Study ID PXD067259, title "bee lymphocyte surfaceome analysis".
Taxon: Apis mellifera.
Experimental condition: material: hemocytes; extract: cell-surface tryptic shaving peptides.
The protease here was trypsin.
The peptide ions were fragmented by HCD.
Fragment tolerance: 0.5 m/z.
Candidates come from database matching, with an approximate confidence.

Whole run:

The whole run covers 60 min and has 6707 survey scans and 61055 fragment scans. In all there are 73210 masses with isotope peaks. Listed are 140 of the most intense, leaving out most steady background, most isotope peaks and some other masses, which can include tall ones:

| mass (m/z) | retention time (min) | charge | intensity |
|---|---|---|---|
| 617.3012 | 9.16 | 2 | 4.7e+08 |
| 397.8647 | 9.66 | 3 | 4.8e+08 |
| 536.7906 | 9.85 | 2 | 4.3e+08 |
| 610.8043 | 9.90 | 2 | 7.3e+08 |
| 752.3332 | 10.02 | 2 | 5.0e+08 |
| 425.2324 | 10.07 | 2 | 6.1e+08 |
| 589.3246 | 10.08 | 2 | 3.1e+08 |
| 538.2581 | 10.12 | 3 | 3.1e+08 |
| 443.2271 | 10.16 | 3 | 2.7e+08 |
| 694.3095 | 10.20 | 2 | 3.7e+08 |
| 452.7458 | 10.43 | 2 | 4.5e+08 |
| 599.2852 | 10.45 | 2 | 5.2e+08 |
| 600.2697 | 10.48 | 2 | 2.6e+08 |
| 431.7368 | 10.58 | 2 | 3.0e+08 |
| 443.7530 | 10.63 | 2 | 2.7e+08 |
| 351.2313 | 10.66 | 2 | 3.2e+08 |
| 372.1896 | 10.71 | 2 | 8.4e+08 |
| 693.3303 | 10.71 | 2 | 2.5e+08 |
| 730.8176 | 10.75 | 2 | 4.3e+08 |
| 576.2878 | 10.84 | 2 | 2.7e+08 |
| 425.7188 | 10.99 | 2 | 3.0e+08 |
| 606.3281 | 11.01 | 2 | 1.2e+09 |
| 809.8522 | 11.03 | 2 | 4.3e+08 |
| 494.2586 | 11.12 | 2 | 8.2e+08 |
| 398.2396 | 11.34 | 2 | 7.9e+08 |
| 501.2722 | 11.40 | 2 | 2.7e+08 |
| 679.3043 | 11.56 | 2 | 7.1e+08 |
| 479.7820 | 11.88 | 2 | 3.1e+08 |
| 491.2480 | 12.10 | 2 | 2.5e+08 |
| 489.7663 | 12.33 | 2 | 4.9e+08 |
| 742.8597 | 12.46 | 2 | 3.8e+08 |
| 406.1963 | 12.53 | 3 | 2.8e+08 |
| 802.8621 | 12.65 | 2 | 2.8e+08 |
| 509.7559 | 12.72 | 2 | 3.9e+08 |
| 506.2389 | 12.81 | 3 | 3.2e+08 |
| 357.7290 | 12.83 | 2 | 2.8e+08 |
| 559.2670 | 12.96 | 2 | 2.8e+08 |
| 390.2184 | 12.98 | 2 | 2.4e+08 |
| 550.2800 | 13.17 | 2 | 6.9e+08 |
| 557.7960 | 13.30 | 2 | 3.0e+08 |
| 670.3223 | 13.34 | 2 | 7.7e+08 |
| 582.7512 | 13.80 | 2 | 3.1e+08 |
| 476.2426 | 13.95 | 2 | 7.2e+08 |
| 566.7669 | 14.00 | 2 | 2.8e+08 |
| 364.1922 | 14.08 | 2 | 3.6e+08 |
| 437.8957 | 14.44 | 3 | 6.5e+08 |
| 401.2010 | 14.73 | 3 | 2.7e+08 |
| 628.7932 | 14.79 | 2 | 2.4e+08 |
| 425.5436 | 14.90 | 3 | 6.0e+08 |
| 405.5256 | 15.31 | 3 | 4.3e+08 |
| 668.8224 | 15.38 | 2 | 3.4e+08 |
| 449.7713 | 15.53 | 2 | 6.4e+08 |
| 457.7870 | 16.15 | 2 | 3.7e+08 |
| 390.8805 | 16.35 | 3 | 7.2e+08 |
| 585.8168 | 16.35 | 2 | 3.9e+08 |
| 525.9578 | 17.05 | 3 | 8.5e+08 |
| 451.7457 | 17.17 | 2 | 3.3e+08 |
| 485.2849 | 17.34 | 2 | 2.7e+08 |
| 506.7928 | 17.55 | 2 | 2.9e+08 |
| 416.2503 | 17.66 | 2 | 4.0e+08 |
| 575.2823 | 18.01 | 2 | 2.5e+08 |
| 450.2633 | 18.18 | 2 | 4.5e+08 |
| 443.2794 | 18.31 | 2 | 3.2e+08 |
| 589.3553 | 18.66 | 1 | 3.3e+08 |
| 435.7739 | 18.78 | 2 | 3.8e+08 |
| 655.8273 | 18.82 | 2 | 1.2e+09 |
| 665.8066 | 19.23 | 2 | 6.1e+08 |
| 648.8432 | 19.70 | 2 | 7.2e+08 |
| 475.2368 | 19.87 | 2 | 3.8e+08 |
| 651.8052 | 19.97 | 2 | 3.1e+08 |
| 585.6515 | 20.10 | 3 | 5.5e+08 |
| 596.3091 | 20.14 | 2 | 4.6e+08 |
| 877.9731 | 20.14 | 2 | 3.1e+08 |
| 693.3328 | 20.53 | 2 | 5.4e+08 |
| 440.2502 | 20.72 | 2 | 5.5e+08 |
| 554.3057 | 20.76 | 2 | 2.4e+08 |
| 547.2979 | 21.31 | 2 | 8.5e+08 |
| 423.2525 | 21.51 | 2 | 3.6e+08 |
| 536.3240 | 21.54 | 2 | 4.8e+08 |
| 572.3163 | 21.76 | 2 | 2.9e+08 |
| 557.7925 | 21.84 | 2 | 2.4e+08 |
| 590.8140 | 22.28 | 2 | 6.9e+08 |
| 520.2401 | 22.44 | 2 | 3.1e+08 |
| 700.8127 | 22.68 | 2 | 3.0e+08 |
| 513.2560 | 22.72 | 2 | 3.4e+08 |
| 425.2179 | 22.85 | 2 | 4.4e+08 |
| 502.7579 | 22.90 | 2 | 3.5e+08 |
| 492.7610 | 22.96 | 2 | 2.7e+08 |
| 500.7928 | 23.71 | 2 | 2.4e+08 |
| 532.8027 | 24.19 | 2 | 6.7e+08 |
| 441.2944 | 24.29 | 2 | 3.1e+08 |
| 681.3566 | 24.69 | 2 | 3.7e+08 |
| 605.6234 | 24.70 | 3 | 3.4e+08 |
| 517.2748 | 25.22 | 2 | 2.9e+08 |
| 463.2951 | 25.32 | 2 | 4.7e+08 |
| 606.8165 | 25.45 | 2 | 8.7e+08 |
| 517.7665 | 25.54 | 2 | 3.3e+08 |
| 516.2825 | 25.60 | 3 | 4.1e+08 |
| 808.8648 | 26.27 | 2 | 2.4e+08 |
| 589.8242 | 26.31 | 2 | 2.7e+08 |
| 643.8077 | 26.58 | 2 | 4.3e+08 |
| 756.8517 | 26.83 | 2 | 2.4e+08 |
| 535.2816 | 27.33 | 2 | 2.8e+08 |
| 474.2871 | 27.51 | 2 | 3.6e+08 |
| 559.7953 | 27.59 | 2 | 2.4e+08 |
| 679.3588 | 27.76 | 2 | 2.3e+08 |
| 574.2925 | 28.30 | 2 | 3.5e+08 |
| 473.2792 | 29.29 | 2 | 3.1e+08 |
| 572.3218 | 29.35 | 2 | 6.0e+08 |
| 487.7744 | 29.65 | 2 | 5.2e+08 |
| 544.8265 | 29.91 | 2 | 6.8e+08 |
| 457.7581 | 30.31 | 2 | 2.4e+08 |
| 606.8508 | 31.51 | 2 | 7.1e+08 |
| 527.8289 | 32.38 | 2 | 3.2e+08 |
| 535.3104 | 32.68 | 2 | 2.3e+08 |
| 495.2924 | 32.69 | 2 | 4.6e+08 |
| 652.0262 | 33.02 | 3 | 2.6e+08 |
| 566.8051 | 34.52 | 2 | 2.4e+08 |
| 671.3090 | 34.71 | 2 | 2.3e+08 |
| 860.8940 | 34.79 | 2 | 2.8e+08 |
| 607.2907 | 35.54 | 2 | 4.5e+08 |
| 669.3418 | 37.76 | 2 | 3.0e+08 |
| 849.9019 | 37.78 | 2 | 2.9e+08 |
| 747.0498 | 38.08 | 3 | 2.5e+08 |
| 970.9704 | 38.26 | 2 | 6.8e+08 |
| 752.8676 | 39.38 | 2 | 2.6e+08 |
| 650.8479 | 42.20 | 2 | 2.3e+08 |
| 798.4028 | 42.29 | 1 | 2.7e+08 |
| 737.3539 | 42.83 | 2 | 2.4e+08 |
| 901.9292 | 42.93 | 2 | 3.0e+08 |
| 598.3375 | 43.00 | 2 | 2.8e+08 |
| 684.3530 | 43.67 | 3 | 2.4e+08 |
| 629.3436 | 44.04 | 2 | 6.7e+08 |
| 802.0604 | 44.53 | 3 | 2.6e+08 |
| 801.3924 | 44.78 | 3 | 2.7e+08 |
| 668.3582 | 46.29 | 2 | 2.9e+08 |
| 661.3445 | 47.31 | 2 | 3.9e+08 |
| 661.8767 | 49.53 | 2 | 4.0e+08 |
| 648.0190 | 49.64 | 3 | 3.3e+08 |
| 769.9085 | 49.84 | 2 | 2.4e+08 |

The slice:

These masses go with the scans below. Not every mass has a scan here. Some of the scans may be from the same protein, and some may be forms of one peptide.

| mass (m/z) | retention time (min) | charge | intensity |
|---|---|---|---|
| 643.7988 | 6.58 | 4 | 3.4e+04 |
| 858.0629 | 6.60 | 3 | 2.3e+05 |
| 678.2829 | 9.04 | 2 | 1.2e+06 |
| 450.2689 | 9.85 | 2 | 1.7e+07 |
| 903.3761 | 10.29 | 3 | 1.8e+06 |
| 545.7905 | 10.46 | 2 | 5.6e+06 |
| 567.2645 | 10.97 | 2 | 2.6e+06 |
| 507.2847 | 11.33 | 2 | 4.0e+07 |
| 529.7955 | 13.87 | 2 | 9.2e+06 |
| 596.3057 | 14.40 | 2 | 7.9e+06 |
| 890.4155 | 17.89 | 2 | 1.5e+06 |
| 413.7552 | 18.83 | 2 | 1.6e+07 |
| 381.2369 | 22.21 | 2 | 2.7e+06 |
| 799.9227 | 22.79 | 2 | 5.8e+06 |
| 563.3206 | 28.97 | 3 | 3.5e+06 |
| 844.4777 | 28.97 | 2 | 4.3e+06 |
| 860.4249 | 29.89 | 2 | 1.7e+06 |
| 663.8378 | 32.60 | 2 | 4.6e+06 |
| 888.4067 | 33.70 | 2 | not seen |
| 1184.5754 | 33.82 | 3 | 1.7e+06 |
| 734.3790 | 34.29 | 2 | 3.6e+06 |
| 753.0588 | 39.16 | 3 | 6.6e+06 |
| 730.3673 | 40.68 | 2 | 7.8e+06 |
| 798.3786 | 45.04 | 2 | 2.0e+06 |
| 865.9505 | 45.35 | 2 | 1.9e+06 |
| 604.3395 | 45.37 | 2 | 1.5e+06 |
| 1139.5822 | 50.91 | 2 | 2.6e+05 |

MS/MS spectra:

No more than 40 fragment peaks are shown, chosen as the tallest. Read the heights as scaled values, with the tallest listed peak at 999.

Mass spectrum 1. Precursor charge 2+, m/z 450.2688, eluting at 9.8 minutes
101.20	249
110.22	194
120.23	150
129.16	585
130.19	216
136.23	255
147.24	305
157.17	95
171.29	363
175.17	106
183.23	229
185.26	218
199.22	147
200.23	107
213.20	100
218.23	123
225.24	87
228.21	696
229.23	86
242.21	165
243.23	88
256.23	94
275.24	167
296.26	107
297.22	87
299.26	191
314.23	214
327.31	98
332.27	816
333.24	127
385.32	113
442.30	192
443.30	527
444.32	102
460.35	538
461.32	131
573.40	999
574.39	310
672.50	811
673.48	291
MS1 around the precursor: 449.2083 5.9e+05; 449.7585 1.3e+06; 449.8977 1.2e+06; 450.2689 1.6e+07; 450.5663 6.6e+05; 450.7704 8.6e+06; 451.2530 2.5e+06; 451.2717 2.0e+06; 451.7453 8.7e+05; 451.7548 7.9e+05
Marked peaks:
101.20	a2
129.16	b2
147.24	y1
218.23	y2
228.21	b3
275.24	y3
299.26	a4
314.23	y4-H2O
327.31	b4
332.27	y4
443.30	y5-NH3
444.32	y5-NH3 isotope
460.35	y5
461.32	y5 isotope
573.40	y6
574.39	y6 isotope
672.50	y7
673.48	y7 isotope
Putative peptide: AGVVIQGGAK
P(correct): 0.99
Protein: Microsomal triglyceride transfer protein large subunit (551250, A0A7M7R9P8)

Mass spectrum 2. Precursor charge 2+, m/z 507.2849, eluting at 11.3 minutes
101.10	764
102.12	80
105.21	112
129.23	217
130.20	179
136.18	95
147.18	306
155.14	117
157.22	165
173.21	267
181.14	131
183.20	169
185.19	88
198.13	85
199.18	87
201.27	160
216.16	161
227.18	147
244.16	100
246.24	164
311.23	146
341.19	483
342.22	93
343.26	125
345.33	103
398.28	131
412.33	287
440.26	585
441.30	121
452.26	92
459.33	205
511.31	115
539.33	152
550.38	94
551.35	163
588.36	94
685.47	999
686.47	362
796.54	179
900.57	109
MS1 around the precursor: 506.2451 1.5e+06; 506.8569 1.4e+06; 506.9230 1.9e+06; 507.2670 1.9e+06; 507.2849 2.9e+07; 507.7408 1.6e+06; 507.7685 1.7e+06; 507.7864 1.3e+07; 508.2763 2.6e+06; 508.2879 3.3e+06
Marked peaks:
129.23	y1-H2O
147.18	y1
173.21	a2
183.20	b2-H2O
201.27	b2
246.24	y2
311.23	b3-H2O
343.26	y6 2+
345.33	y3
398.28	a4 or y7-H2O 2+
459.33	y4
588.36	y5
685.47	y6
686.47	y6 isotope
900.57	y8
Putative peptide: LSQPENVVK
P(correct): 0.99
Protein: Microsomal triglyceride transfer protein large subunit (551250, A0A7M7R9P8)

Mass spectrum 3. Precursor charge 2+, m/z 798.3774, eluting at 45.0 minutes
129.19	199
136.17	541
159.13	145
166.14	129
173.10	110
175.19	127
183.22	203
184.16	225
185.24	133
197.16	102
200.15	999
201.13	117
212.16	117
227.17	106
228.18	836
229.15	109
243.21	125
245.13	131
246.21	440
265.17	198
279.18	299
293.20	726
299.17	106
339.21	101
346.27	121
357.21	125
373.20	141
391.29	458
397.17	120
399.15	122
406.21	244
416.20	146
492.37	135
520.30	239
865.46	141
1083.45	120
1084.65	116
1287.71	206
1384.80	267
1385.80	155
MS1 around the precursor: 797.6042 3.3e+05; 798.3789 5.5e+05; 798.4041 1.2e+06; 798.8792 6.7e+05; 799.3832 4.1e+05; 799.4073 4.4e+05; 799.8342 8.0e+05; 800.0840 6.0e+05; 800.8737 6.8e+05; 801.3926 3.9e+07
Marked peaks:
175.19	y1
184.16	a2
212.16	b2
228.18	y2-H2O
246.21	y2
865.46	y7
1083.45	y9
1287.71	y11
1384.80	y12
1385.80	y12 isotope
Putative peptide: NPPGFAFVEFEDAR
P(correct): 0.90
Protein: Serine/arginine-rich splicing factor 7 (727087, A0A7M7GQ26)

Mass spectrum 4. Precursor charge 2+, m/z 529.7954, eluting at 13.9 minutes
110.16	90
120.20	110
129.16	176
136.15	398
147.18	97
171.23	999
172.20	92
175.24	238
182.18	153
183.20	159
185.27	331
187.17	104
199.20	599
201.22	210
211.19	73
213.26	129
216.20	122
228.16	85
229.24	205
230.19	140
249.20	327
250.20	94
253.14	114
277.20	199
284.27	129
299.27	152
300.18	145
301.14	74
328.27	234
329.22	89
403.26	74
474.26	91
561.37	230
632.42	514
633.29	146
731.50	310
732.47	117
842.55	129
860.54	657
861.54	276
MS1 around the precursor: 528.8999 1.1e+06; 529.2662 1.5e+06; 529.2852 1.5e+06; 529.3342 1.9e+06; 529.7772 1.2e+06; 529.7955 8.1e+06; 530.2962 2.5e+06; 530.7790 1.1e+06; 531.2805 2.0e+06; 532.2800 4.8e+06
Marked peaks:
171.23	a2
175.24	y1
199.20	b2
328.27	b3
403.26	y3
474.26	y4
561.37	y5
632.42	y6
633.29	y6 isotope
731.50	y7
732.47	y7 isotope
842.55	y8-H2O
860.54	y8
861.54	y8 isotope
Putative peptide: VVEVASAVER
P(correct): 0.99
Protein: Protein PRRC2C isoform X1 (LOC409242, A0A7M7GBQ7)

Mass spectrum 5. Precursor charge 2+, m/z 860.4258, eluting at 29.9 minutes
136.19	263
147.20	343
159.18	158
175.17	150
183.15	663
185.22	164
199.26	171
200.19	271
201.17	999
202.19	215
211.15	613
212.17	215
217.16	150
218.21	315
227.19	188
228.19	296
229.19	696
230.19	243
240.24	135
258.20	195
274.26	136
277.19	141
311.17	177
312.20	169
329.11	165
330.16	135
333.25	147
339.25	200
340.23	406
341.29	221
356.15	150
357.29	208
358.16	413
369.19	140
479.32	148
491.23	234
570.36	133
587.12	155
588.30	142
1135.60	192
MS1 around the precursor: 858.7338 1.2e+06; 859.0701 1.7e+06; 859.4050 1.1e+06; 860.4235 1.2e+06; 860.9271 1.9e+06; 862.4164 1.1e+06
Marked peaks:
147.20	y1
200.19	y2-H2O
201.17	a2
211.15	b2-H2O
218.21	y2
229.19	b2
340.23	b3-H2O
358.16	b3
1135.60	y10
Putative peptide: EVEVQAEEEQAFLAK
P(correct): 0.90
Protein: Dynein light intermediate chain (411816, A0A7M7R8J4)

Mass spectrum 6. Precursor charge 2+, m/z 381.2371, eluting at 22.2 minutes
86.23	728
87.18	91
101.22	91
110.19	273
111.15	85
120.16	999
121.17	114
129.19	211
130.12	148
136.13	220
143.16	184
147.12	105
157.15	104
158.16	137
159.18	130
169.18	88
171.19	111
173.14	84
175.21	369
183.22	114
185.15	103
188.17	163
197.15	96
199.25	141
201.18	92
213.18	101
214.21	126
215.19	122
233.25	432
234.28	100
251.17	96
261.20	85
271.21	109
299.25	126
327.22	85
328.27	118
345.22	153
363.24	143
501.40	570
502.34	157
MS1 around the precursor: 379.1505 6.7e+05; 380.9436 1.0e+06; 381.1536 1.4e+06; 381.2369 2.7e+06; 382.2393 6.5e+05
Marked peaks:
86.23	imm L/I
157.15	y1-H2O
158.16	y1-NH3
175.21	y1
233.25	a2
261.20	b2
327.22	y3-H2O
328.27	y3-NH3
345.22	y3
501.40	y5
502.34	y5 isotope
Putative peptide: FLGVGIR
P(correct): 0.20
Alternative assignments: FIGVGIR (0.05)
Protein: Microsomal triglyceride transfer protein large subunit (551250, A0A7M7R9P8), if the peptide is right

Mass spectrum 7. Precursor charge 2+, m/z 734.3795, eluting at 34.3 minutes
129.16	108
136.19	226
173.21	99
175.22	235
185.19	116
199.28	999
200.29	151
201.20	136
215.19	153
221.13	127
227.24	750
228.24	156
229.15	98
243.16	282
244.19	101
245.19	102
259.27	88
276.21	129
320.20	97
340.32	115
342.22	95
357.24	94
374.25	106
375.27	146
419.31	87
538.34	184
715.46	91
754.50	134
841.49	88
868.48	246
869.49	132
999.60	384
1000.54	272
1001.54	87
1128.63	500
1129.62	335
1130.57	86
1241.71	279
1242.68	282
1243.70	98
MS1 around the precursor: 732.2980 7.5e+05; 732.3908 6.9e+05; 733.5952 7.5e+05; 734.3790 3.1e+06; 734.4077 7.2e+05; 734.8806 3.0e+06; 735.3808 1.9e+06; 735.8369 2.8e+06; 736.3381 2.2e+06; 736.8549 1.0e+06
Marked peaks:
136.19	imm Y
175.22	y1
199.28	a2
227.24	b2
259.27	y2-NH3
276.21	y2
340.32	b3
357.24	y3-H2O
375.27	y3
538.34	y4
754.50	y6
868.48	y7
869.49	y7 isotope
999.60	y8
1000.54	y8 isotope
1128.63	y9
1129.62	y9 isotope
1241.71	y10
Putative peptide: LLIEMNSEYVTR
P(correct): 0.99
Protein: Complex I-49kD (413891, A0A7M7IJJ4)

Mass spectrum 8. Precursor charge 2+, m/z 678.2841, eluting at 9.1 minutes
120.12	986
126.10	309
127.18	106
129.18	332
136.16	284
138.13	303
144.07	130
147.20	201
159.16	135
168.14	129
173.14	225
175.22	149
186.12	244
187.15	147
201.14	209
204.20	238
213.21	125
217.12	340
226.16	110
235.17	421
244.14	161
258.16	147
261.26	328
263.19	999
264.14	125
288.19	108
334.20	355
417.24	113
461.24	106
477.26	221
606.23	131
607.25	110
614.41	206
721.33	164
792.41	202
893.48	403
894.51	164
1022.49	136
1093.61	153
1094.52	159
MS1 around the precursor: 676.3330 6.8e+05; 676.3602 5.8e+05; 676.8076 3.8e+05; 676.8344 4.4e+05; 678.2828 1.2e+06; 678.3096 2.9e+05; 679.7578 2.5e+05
Marked peaks:
129.18	y1-H2O
147.20	y1
235.17	a2
244.14	y2-NH3
261.26	y2
263.19	b2
334.20	b3
477.26	y4
606.23	y5
721.33	y6
792.41	y7
893.48	y8
894.51	y8 isotope
1022.49	y9
1093.61	y10
Putative peptide: FDAETADESENK
P(correct): 0.99
Protein: E3 ubiquitin protein ligase (LOC552647, A0A7M7KZ89)

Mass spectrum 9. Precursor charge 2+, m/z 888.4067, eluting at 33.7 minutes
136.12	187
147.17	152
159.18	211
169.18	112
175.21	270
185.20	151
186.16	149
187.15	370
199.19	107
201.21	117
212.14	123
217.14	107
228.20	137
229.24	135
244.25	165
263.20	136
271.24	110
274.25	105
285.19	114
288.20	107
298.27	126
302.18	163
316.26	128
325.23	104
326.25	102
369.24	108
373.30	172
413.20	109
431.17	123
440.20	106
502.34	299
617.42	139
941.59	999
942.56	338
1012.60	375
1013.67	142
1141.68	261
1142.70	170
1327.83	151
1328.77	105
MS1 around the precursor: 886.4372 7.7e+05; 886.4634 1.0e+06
Marked peaks:
159.18	a2
169.18	b2-H2O
175.21	y1
187.15	b2
274.25	y2
316.26	b3-H2O
373.30	y3
431.17	b4-H2O
502.34	y4
617.42	y5
941.59	y8
942.56	y8 isotope
1012.60	y9
1013.67	y9 isotope
1141.68	y10
1142.70	y10 isotope
1327.83	y12
1328.77	y12 isotope
Putative peptide: GEFDGEEAPNIDEVVR
P(correct): 0.98
Protein: E3 ubiquitin protein ligase (LOC552647, A0A7M7KZ89)

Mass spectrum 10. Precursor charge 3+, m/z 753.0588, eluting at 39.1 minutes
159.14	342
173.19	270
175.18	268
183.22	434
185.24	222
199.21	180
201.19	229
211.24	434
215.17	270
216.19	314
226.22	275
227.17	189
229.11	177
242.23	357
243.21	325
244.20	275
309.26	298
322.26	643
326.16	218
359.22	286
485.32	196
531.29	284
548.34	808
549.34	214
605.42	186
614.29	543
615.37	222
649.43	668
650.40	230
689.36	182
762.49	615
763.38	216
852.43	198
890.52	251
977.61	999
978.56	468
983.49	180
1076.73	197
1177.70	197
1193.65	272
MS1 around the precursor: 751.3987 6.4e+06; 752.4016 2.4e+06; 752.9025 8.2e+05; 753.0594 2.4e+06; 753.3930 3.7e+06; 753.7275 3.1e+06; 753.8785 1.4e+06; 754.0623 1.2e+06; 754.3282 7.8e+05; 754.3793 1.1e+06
Marked peaks:
159.14	imm W
175.18	y1
226.22	y3 2+
242.23	b2
322.26	y2
531.29	y4-NH3
548.34	y4
549.34	y4 isotope
649.43	y5
650.40	y5 isotope
762.49	y6
763.38	y6 isotope
890.52	y7
977.61	y8
978.56	y8 isotope
1076.73	y9
1177.70	y10
Putative peptide: IKPSWNEPQTVSQLTPEFR
P(correct): 0.99
Protein: Complex I-49kD (413891, A0A7M7IJJ4)

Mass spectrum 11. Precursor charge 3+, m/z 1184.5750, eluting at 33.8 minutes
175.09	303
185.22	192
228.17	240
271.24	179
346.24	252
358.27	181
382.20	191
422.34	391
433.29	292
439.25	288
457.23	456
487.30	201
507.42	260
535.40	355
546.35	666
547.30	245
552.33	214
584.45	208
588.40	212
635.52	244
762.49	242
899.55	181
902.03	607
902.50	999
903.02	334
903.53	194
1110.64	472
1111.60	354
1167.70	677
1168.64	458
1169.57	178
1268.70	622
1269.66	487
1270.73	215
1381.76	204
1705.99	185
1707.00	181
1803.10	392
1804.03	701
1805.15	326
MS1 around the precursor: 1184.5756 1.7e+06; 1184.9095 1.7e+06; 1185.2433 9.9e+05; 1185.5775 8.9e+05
Marked peaks:
175.09	y1
185.22	b2-H2O
271.24	y3-H2O
346.24	y4
433.29	y5
457.23	b6-H2O
507.42	y11 2+
546.35	y6
547.30	y6 isotope
584.45	y13 2+
588.40	b7
762.49	y8
899.55	y9
902.03	y19 2+
902.50	y30 3+
1110.64	y12
1111.60	y12 isotope
1167.70	y13
1168.64	y13 isotope
1268.70	y14
1269.66	y14 isotope
1381.76	y15
1705.99	y18
1707.00	y18 isotope
1803.10	y19
Putative peptide: TTSGAGIGTTGSGSGNSGVQAPPLNITGPGGHTDLSGGGR via the M+1 peak
P(correct): 0.85
Protein: Protein PRRC2C isoform X1 (LOC409242, A0A7M7GBQ7)

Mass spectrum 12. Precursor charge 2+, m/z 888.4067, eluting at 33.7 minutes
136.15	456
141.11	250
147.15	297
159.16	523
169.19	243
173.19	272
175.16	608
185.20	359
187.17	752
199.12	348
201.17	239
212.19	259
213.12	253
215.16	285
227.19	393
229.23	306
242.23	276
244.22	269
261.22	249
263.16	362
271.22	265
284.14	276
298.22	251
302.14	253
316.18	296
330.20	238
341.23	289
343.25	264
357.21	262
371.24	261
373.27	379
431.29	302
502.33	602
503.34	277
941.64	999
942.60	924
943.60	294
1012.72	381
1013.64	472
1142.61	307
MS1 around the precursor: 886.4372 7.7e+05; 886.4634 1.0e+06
The same precursor as scan 9 and at about the same time. The peaks in common include scan 9's b2, y1, y3, y4, y8 and y9.
Marked peaks:
159.16	a2
169.19	b2-H2O
175.16	y1
187.17	b2
316.18	b3-H2O
373.27	y3
431.29	b4-H2O
502.33	y4
941.64	y8
1012.72	y9
Putative peptide: GEFDGEEAPNIDEVVR
P(correct): 0.90
Protein: E3 ubiquitin protein ligase (LOC552647, A0A7M7KZ89)

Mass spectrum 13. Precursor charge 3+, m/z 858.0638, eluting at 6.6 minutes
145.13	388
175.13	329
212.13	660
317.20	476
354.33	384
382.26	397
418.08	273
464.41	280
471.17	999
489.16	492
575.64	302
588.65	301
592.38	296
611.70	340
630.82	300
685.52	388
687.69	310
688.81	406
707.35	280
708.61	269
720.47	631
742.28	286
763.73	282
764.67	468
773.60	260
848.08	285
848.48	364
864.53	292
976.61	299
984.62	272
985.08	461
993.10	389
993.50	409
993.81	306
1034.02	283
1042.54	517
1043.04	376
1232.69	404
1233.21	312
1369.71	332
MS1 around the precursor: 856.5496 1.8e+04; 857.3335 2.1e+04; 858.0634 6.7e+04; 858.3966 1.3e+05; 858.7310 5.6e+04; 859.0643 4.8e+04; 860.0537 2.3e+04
Marked peaks:
145.13	b2
175.13	y1
317.20	b4
418.08	b5
464.41	y4
489.16	b6
592.38	y5
685.52	y11 2+
720.47	y6
848.08	y14-H2O 2+
848.48	y7
976.61	y8
993.10	y17 2+
1042.54	y18 2+
1232.69	y10
1369.71	y11
Putative peptide: SGDGTAVGSQQQSHQQQQQQTTSR
P(correct): 0.99
Protein: Protein PRRC2C isoform X1 (LOC409242, A0A7M7GBQ7)

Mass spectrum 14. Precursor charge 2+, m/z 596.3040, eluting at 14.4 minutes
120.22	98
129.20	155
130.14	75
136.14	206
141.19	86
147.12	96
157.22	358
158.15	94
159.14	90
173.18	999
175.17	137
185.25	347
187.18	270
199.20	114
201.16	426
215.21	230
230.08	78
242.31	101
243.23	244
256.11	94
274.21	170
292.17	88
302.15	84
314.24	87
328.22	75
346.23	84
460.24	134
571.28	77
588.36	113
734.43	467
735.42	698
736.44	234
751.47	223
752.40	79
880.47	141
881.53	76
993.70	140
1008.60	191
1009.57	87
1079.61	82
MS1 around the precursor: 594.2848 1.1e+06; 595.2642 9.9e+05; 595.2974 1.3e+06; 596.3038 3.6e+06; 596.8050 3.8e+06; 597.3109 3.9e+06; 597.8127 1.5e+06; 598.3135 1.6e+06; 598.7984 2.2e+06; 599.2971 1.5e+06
Marked peaks:
136.14	imm Y
157.22	a2
175.17	y1
185.25	b2
242.31	b3
274.21	y2
734.43	y6
Putative peptide: LAGTDPAYEVR
P(correct): 0.99
Protein: Microsomal triglyceride transfer protein large subunit (551250, A0A7M7R9P8)

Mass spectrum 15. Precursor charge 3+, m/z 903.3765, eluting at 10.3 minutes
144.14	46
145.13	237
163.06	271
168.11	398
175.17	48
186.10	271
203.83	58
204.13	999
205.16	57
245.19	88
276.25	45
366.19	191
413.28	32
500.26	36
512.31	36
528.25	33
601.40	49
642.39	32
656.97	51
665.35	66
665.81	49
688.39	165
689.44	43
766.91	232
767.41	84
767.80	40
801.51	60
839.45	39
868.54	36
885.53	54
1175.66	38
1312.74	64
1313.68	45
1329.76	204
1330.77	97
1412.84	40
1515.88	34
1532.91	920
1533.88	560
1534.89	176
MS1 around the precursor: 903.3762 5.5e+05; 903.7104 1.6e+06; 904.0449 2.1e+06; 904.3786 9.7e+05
Marked peaks: no ion series assigned
Putative peptide: unknown

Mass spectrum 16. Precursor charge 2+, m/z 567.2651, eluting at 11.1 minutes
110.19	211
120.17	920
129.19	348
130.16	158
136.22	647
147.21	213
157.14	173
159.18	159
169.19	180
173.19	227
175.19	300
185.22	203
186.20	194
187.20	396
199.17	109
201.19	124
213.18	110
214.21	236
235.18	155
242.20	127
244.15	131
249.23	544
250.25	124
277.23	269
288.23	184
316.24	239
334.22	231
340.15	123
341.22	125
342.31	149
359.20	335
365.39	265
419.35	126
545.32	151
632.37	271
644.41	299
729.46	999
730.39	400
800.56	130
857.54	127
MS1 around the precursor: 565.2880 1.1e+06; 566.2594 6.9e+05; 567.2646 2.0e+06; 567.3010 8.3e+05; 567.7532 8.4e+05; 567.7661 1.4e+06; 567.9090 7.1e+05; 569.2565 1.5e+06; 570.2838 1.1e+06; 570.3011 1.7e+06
Marked peaks:
120.17	imm F
157.14	y1-H2O
159.18	a2
169.19	b2-H2O
175.19	y1
187.20	b2
316.24	b3-H2O
334.22	b3
341.22	y3-H2O
342.31	y3-NH3
359.20	y3
365.39	y7 2+
545.32	y5
632.37	y6
729.46	y7
730.39	y7 isotope
800.56	y8
Putative peptide: EGFAPSGEPSR
P(correct): 0.99
Protein: Protein PRRC2C isoform X1 (LOC409242, A0A7M7GBQ7)

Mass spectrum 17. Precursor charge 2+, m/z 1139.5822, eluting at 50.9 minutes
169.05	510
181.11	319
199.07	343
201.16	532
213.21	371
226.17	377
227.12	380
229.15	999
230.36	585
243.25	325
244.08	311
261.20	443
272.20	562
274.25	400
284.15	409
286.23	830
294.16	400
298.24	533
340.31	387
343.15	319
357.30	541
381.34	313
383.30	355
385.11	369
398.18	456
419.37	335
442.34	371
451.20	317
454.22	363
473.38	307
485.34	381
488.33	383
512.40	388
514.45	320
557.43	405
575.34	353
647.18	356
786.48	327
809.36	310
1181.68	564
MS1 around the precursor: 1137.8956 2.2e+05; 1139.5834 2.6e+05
Marked peaks:
201.16	a2
229.15	b2
286.23	b3
385.11	b4
419.37	y3
557.43	y5-H2O or a6
575.34	y5
809.36	y7
1181.68	y10
Putative peptide: DIGVVTAEQAIEWGFSGVMLR
P(correct): 0.65
Protein: Complex I-49kD (413891, A0A7M7IJJ4), if the peptide is right

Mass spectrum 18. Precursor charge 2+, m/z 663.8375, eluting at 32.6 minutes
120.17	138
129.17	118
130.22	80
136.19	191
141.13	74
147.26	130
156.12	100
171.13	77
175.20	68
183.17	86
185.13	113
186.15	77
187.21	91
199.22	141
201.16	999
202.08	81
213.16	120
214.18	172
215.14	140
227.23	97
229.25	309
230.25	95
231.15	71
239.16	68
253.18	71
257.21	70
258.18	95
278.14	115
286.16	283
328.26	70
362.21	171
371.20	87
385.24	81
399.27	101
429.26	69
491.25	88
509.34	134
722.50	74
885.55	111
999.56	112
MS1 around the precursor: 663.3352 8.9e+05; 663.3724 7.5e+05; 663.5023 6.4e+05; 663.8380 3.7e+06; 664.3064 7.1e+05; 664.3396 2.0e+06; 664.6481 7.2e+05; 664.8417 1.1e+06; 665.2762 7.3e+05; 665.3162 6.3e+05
Marked peaks:
120.17	imm F
129.17	y1-H2O
136.19	imm Y
147.26	y1
201.16	a2
229.25	b2
257.21	y2-H2O
258.18	y2-NH3
328.26	b3
362.21	y3
491.25	y4-H2O or y8-H2O 2+
509.34	y4
722.50	y6
885.55	y7
999.56	y8
Putative peptide: DIVNYNVFSQK
P(correct): 0.99
Protein: Microsomal triglyceride transfer protein large subunit (551250, A0A7M7R9P8)

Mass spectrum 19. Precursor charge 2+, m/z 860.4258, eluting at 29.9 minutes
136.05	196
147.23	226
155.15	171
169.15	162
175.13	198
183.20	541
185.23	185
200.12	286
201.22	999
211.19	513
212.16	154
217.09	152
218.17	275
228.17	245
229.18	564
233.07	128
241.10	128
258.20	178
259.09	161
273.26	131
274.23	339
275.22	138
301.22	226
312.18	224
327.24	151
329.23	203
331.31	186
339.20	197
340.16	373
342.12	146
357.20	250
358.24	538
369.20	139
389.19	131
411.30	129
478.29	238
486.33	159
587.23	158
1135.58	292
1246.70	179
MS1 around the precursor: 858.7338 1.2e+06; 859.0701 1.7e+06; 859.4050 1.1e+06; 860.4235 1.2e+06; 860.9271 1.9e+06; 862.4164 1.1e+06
Same precursor as scan 5 and at about the same time. Recurring here: that scan's b2, b3, y1, y2 and y10.
Marked peaks:
147.23	y1
200.12	y2-H2O
201.22	a2
211.19	b2-H2O
218.17	y2
229.18	b2
331.31	y3
340.16	b3-H2O
358.24	b3
478.29	y4
1135.58	y10
1246.70	y11-NH3
Putative peptide: EVEVQAEEEQAFLAK
P(correct): 0.99
Protein: Dynein light intermediate chain (411816, A0A7M7R8J4)

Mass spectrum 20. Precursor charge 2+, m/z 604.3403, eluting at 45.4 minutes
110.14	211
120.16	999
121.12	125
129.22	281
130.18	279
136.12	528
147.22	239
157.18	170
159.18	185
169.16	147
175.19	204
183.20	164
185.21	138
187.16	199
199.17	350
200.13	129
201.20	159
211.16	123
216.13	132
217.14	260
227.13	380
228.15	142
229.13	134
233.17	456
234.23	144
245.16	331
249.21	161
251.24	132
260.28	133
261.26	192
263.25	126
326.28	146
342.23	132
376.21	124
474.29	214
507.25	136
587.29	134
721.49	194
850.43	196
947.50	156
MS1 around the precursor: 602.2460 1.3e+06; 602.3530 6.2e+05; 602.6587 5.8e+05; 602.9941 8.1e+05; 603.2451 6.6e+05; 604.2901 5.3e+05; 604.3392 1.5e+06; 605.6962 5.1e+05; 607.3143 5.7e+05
Marked peaks:
129.22	y1-H2O
147.22	y1
233.17	a2
260.28	y2
261.26	b2
474.29	y8 2+
721.49	y6
850.43	y7
947.50	y8
Putative peptide: FLPEVTNFIK
P(correct): 0.99
Protein: Transportin-1 (LOC408842, A0A7M7R2U4)

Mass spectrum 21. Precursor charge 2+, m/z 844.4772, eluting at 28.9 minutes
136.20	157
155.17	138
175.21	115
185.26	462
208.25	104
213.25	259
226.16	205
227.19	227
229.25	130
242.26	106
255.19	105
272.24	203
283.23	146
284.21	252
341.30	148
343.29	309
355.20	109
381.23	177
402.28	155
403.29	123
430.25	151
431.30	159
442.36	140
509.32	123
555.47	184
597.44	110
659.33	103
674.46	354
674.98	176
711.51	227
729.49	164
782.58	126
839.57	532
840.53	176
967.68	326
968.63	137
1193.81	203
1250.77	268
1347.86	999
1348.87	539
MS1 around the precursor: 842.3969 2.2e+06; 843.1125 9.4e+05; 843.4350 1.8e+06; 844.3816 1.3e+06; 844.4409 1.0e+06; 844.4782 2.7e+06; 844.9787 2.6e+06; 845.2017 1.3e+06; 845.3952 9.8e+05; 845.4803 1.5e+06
Marked peaks:
175.21	y1
185.26	a2
213.25	b2
255.19	y2-NH3
272.24	y2
341.30	b3
343.29	y3
442.36	y4
555.47	y5
597.44	y12 2+
674.46	y14 2+
711.51	y7
729.49	y15-H2O 2+
782.58	y8
839.57	y9
840.53	y9 isotope
967.68	y10
968.63	y10 isotope
1193.81	y12
1250.77	y13
1347.86	y14
1348.87	y14 isotope
Putative peptide: VIQPGPEQGAGVLVAPR
P(correct): 0.99
Protein: Polypeptide N-acetylgalactosaminyltransferase (LOC410470, A0A7M7GST0)

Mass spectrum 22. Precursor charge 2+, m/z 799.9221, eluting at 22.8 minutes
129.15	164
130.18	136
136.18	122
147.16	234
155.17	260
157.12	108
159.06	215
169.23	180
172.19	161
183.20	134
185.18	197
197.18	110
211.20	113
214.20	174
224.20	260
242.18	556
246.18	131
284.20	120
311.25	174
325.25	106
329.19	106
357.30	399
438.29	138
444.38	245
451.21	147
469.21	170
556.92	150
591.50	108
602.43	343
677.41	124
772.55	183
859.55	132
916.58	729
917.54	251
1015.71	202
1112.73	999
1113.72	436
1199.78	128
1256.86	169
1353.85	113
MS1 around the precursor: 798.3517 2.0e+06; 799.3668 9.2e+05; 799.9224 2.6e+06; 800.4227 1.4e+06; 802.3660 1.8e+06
Marked peaks:
129.15	y1-H2O
147.16	y1
159.06	b2
242.18	y2-H2O
246.18	b3
325.25	b4-H2O
357.30	y3
444.38	y4
469.21	b6-H2O
556.92	y12 2+
591.50	y13-H2O 2+
602.43	y6
677.41	y15 2+
772.55	y8
859.55	y9
916.58	y10
917.54	y10 isotope
1015.71	y11
1112.73	y12
1113.72	y12 isotope
1199.78	y13
1256.86	y14
1353.85	y15
Putative peptide: TGSPGSPVGSGIGTSPIK
P(correct): 0.99
Protein: Dynein light intermediate chain (411816, A0A7M7R8J4)

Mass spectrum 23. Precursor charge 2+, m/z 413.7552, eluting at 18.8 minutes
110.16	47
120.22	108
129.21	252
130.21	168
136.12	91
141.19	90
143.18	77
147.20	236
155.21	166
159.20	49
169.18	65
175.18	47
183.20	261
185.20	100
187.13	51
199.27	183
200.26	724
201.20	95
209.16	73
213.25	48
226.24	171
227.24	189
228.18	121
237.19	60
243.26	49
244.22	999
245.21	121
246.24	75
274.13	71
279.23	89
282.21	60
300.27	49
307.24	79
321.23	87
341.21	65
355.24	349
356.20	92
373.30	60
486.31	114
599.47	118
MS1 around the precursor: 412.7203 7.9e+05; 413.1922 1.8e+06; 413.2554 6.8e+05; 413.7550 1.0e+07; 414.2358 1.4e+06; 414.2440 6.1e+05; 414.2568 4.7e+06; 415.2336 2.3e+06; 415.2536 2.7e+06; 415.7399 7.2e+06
Marked peaks:
129.21	y1-H2O
147.20	y1
200.26	a2
226.24	y2-H2O
227.24	y2-NH3
228.18	b2
244.22	y2
300.27	y5 2+
341.21	b3
355.24	y3-H2O
373.30	y3
486.31	y4
599.47	y5
Putative peptide: NLLIEPK
P(correct): 0.80

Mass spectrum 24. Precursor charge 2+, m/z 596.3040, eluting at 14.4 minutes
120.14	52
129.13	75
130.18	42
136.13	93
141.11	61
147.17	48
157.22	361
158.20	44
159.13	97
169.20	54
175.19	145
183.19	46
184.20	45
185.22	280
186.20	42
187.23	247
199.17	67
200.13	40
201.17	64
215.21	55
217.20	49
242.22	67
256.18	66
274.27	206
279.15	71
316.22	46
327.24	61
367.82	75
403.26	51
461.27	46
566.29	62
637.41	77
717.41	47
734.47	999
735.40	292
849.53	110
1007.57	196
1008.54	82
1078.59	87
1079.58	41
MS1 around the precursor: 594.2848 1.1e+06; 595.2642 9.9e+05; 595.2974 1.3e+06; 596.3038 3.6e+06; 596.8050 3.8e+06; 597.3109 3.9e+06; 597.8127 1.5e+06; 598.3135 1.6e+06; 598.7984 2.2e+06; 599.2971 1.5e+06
Same precursor as scan 14 and at about the same time. Shared peaks include scan 14's b2, b3, y1, y2 and y6.
Marked peaks:
136.13	imm Y
157.22	a2
175.19	y1
185.22	b2
242.22	b3
256.18	y2-H2O
274.27	y2
367.82	y6 2+
403.26	y3
566.29	y4
637.41	y5
717.41	y6-NH3
734.47	y6
735.40	y6 isotope
849.53	y7
1007.57	y9
1008.54	y9 isotope
1078.59	y10
1079.58	y10 isotope
Putative peptide: LAGTDPAYEVR
P(correct): 0.99
Protein: Microsomal triglyceride transfer protein large subunit (551250, A0A7M7R9P8)

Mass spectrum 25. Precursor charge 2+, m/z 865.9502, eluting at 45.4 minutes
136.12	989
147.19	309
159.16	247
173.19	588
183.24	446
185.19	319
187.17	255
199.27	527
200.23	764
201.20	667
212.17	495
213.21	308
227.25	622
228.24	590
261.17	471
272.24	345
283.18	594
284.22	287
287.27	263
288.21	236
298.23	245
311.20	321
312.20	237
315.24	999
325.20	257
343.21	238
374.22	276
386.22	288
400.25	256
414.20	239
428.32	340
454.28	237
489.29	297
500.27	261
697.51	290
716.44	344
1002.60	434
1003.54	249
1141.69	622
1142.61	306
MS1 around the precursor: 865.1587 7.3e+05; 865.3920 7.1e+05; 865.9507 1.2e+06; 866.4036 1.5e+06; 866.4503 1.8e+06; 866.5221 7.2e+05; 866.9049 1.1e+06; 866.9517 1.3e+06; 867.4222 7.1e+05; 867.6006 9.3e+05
Marked peaks:
147.19	y1
173.19	a2
183.24	b2-H2O
261.17	y2
298.23	b3-H2O
374.22	y3
386.22	b4-NH3
489.29	y4
500.27	b5-NH3
716.44	y6
1002.60	y9
1003.54	y9 isotope
Putative peptide: LSDSNLVSQALNDINK
P(correct): 0.90
Protein: Protein PRRC2C isoform X1 (LOC409242, A0A7M7GBQ7)

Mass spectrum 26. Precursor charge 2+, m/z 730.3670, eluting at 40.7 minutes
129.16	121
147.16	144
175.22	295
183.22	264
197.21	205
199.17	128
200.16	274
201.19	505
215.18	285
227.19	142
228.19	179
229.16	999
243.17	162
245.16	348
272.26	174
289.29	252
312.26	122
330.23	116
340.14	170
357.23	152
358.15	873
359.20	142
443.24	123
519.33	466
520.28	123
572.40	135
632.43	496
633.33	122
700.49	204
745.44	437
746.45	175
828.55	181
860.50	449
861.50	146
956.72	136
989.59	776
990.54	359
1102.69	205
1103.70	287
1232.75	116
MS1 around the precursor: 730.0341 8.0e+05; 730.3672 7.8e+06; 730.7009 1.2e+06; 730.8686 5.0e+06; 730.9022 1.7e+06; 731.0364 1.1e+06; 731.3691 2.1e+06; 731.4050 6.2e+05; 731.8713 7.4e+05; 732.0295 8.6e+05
Marked peaks:
175.22	y1
201.19	a2
229.16	b2
272.26	y2-NH3
289.29	y2
330.23	a3
340.14	b3-H2O
358.15	b3
359.20	b3 isotope
443.24	a4
519.33	y4
520.28	y4 isotope
572.40	a5
632.43	y5
633.33	y5 isotope
745.44	y6
746.45	y6 isotope
828.55	b7
860.50	y7
861.50	y7 isotope
989.59	y8
990.54	y8 isotope
1102.69	y9
Putative peptide: LDEIEDLLTENR
P(correct): 0.99
Protein: Complex I-49kD (413891, A0A7M7IJJ4)

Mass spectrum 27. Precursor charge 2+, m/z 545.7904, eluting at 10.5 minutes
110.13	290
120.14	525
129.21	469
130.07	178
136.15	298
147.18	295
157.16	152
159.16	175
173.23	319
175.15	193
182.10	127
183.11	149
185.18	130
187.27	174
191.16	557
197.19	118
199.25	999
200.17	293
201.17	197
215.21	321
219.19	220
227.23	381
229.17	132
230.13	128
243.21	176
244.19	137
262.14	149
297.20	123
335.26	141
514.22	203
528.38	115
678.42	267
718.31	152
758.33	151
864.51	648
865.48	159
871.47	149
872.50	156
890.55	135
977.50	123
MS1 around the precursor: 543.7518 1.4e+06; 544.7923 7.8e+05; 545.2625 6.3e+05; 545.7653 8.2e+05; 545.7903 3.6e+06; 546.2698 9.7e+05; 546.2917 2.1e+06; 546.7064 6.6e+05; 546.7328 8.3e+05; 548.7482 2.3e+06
Marked peaks:
129.21	y1-H2O
147.18	y1
199.25	a2
227.23	b2
335.26	y3
678.42	y6
864.51	y8
865.48	y8 isotope
977.50	y9
Putative peptide: ILSVNNDSTK
P(correct): 0.99
Protein: folate gamma-glutamyl hydrolase (LOC551379, A0A7M7SQT3)

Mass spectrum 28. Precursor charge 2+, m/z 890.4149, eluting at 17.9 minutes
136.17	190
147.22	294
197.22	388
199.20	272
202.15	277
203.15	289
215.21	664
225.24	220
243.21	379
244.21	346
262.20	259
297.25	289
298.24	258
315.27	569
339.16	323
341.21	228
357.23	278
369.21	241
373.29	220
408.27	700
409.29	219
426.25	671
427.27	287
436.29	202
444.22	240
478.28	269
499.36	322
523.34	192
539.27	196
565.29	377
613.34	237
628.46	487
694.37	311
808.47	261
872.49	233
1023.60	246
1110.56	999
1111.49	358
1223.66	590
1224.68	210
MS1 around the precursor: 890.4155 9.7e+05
Marked peaks:
147.22	y1
215.21	a2
225.24	b2-H2O
243.21	b2
262.20	y2
339.16	b3-H2O
357.23	b3
426.25	b4-H2O
444.22	b4
478.28	y4
539.27	b5-H2O
565.29	y5
694.37	y6
808.47	y7
1023.60	y9
1110.56	y10
1111.49	y10 isotope
1223.66	y11
1224.68	y11 isotope
Putative peptide: EINSLISSQNESTDDK
P(correct): 0.99
Protein: Protein PRRC2C isoform X1 (LOC409242, A0A7M7GBQ7)

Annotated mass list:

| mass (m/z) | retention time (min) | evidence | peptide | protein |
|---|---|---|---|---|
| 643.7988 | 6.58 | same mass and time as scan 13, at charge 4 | SGDGTAVGSQQQSHQQQQQQTTSR | Protein PRRC2C isoform X1 (A0A7M7GBQ7) |
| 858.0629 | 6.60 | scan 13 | SGDGTAVGSQQQSHQQQQQQTTSR | Protein PRRC2C isoform X1 (A0A7M7GBQ7) |
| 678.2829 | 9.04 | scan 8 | FDAETADESENK | E3 ubiquitin protein ligase (A0A7M7KZ89) |
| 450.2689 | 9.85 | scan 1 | AGVVIQGGAK | Microsomal triglyceride transfer protein large subunit (A0A7M7R9P8) |
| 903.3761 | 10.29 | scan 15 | unassigned | - |
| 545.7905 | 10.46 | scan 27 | ILSVNNDSTK | folate gamma-glutamyl hydrolase (A0A7M7SQT3) |
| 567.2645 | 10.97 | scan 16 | EGFAPSGEPSR | Protein PRRC2C isoform X1 (A0A7M7GBQ7) |
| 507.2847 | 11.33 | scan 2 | LSQPENVVK | Microsomal triglyceride transfer protein large subunit (A0A7M7R9P8) |
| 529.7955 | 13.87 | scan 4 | VVEVASAVER | Protein PRRC2C isoform X1 (A0A7M7GBQ7) |
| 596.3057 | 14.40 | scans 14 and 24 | LAGTDPAYEVR | Microsomal triglyceride transfer protein large subunit (A0A7M7R9P8) |
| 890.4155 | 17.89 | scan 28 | EINSLISSQNESTDDK | Protein PRRC2C isoform X1 (A0A7M7GBQ7) |
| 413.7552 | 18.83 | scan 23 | NLLIEPK (uncertain) | - |
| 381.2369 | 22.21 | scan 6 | FLGVGIR (only a guess) | Microsomal triglyceride transfer protein large subunit (A0A7M7R9P8), if the peptide is right |
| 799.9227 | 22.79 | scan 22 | TGSPGSPVGSGIGTSPIK | Dynein light intermediate chain (A0A7M7R8J4) |
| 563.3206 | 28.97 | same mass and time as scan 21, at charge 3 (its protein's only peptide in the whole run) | VIQPGPEQGAGVLVAPR | Polypeptide N-acetylgalactosaminyltransferase (A0A7M7GST0) (rests on one peptide) |
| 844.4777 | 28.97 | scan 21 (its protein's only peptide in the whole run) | VIQPGPEQGAGVLVAPR | Polypeptide N-acetylgalactosaminyltransferase (A0A7M7GST0) (rests on one peptide) |
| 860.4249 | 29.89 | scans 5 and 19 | EVEVQAEEEQAFLAK | Dynein light intermediate chain (A0A7M7R8J4) |
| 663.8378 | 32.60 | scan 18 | DIVNYNVFSQK | Microsomal triglyceride transfer protein large subunit (A0A7M7R9P8) |
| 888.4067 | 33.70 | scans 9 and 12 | GEFDGEEAPNIDEVVR | E3 ubiquitin protein ligase (A0A7M7KZ89) |
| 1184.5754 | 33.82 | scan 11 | TTSGAGIGTTGSGSGNSGVQAPPLNITGPGGHTDLSGGGR via the M+1 peak | Protein PRRC2C isoform X1 (A0A7M7GBQ7) |
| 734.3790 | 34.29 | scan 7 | LLIEMNSEYVTR | Complex I-49kD (A0A7M7IJJ4) |
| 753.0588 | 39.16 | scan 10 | IKPSWNEPQTVSQLTPEFR | Complex I-49kD (A0A7M7IJJ4) |
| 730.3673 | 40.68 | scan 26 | LDEIEDLLTENR | Complex I-49kD (A0A7M7IJJ4) |
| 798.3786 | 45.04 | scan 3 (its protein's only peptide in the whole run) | NPPGFAFVEFEDAR | Serine/arginine-rich splicing factor 7 (A0A7M7GQ26) (rests on one peptide) |
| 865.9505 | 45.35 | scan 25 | LSDSNLVSQALNDINK | Protein PRRC2C isoform X1 (A0A7M7GBQ7) |
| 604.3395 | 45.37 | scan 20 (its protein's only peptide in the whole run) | FLPEVTNFIK | Transportin-1 (A0A7M7R2U4) (rests on one peptide) |
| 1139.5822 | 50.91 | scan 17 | DIGVVTAEQAIEWGFSGVMLR (uncertain) | Complex I-49kD (A0A7M7IJJ4), if the peptide is right |

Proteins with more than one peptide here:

- Scans 1, 2, 14, 18 and 24: 4 peptides of Microsomal triglyceride transfer protein large subunit (551250, A0A7M7R9P8). These scans cover residues 570-580, 611-621, 793-802 and 840-848 of its 894 residues. Scan 6 may belong here too.
- Scans 4, 11, 13, 16, 25 and 28: 6 peptides of Protein PRRC2C isoform X1 (LOC409242, A0A7M7GBQ7). These scans cover residues 165-188, 215-254, 499-508, 1249-1259, 1317-1332 and 1562-1577 of its 2630 residues.
- Scans 5, 19 and 22: 2 peptides of Dynein light intermediate chain (411816, A0A7M7R8J4). These scans cover residues 347-361 and 424-441 of its 480 residues.
- Scans 7, 10 and 26: 3 peptides of Complex I-49kD (413891, A0A7M7IJJ4). These scans cover residues 83-101, 120-131 and 278-289 of its 486 residues. Scan 17 may belong here too.
- Scans 8, 9 and 12: 2 peptides of E3 ubiquitin protein ligase (LOC552647, A0A7M7KZ89). These scans cover residues 101-112 and 171-186 of its 963 residues.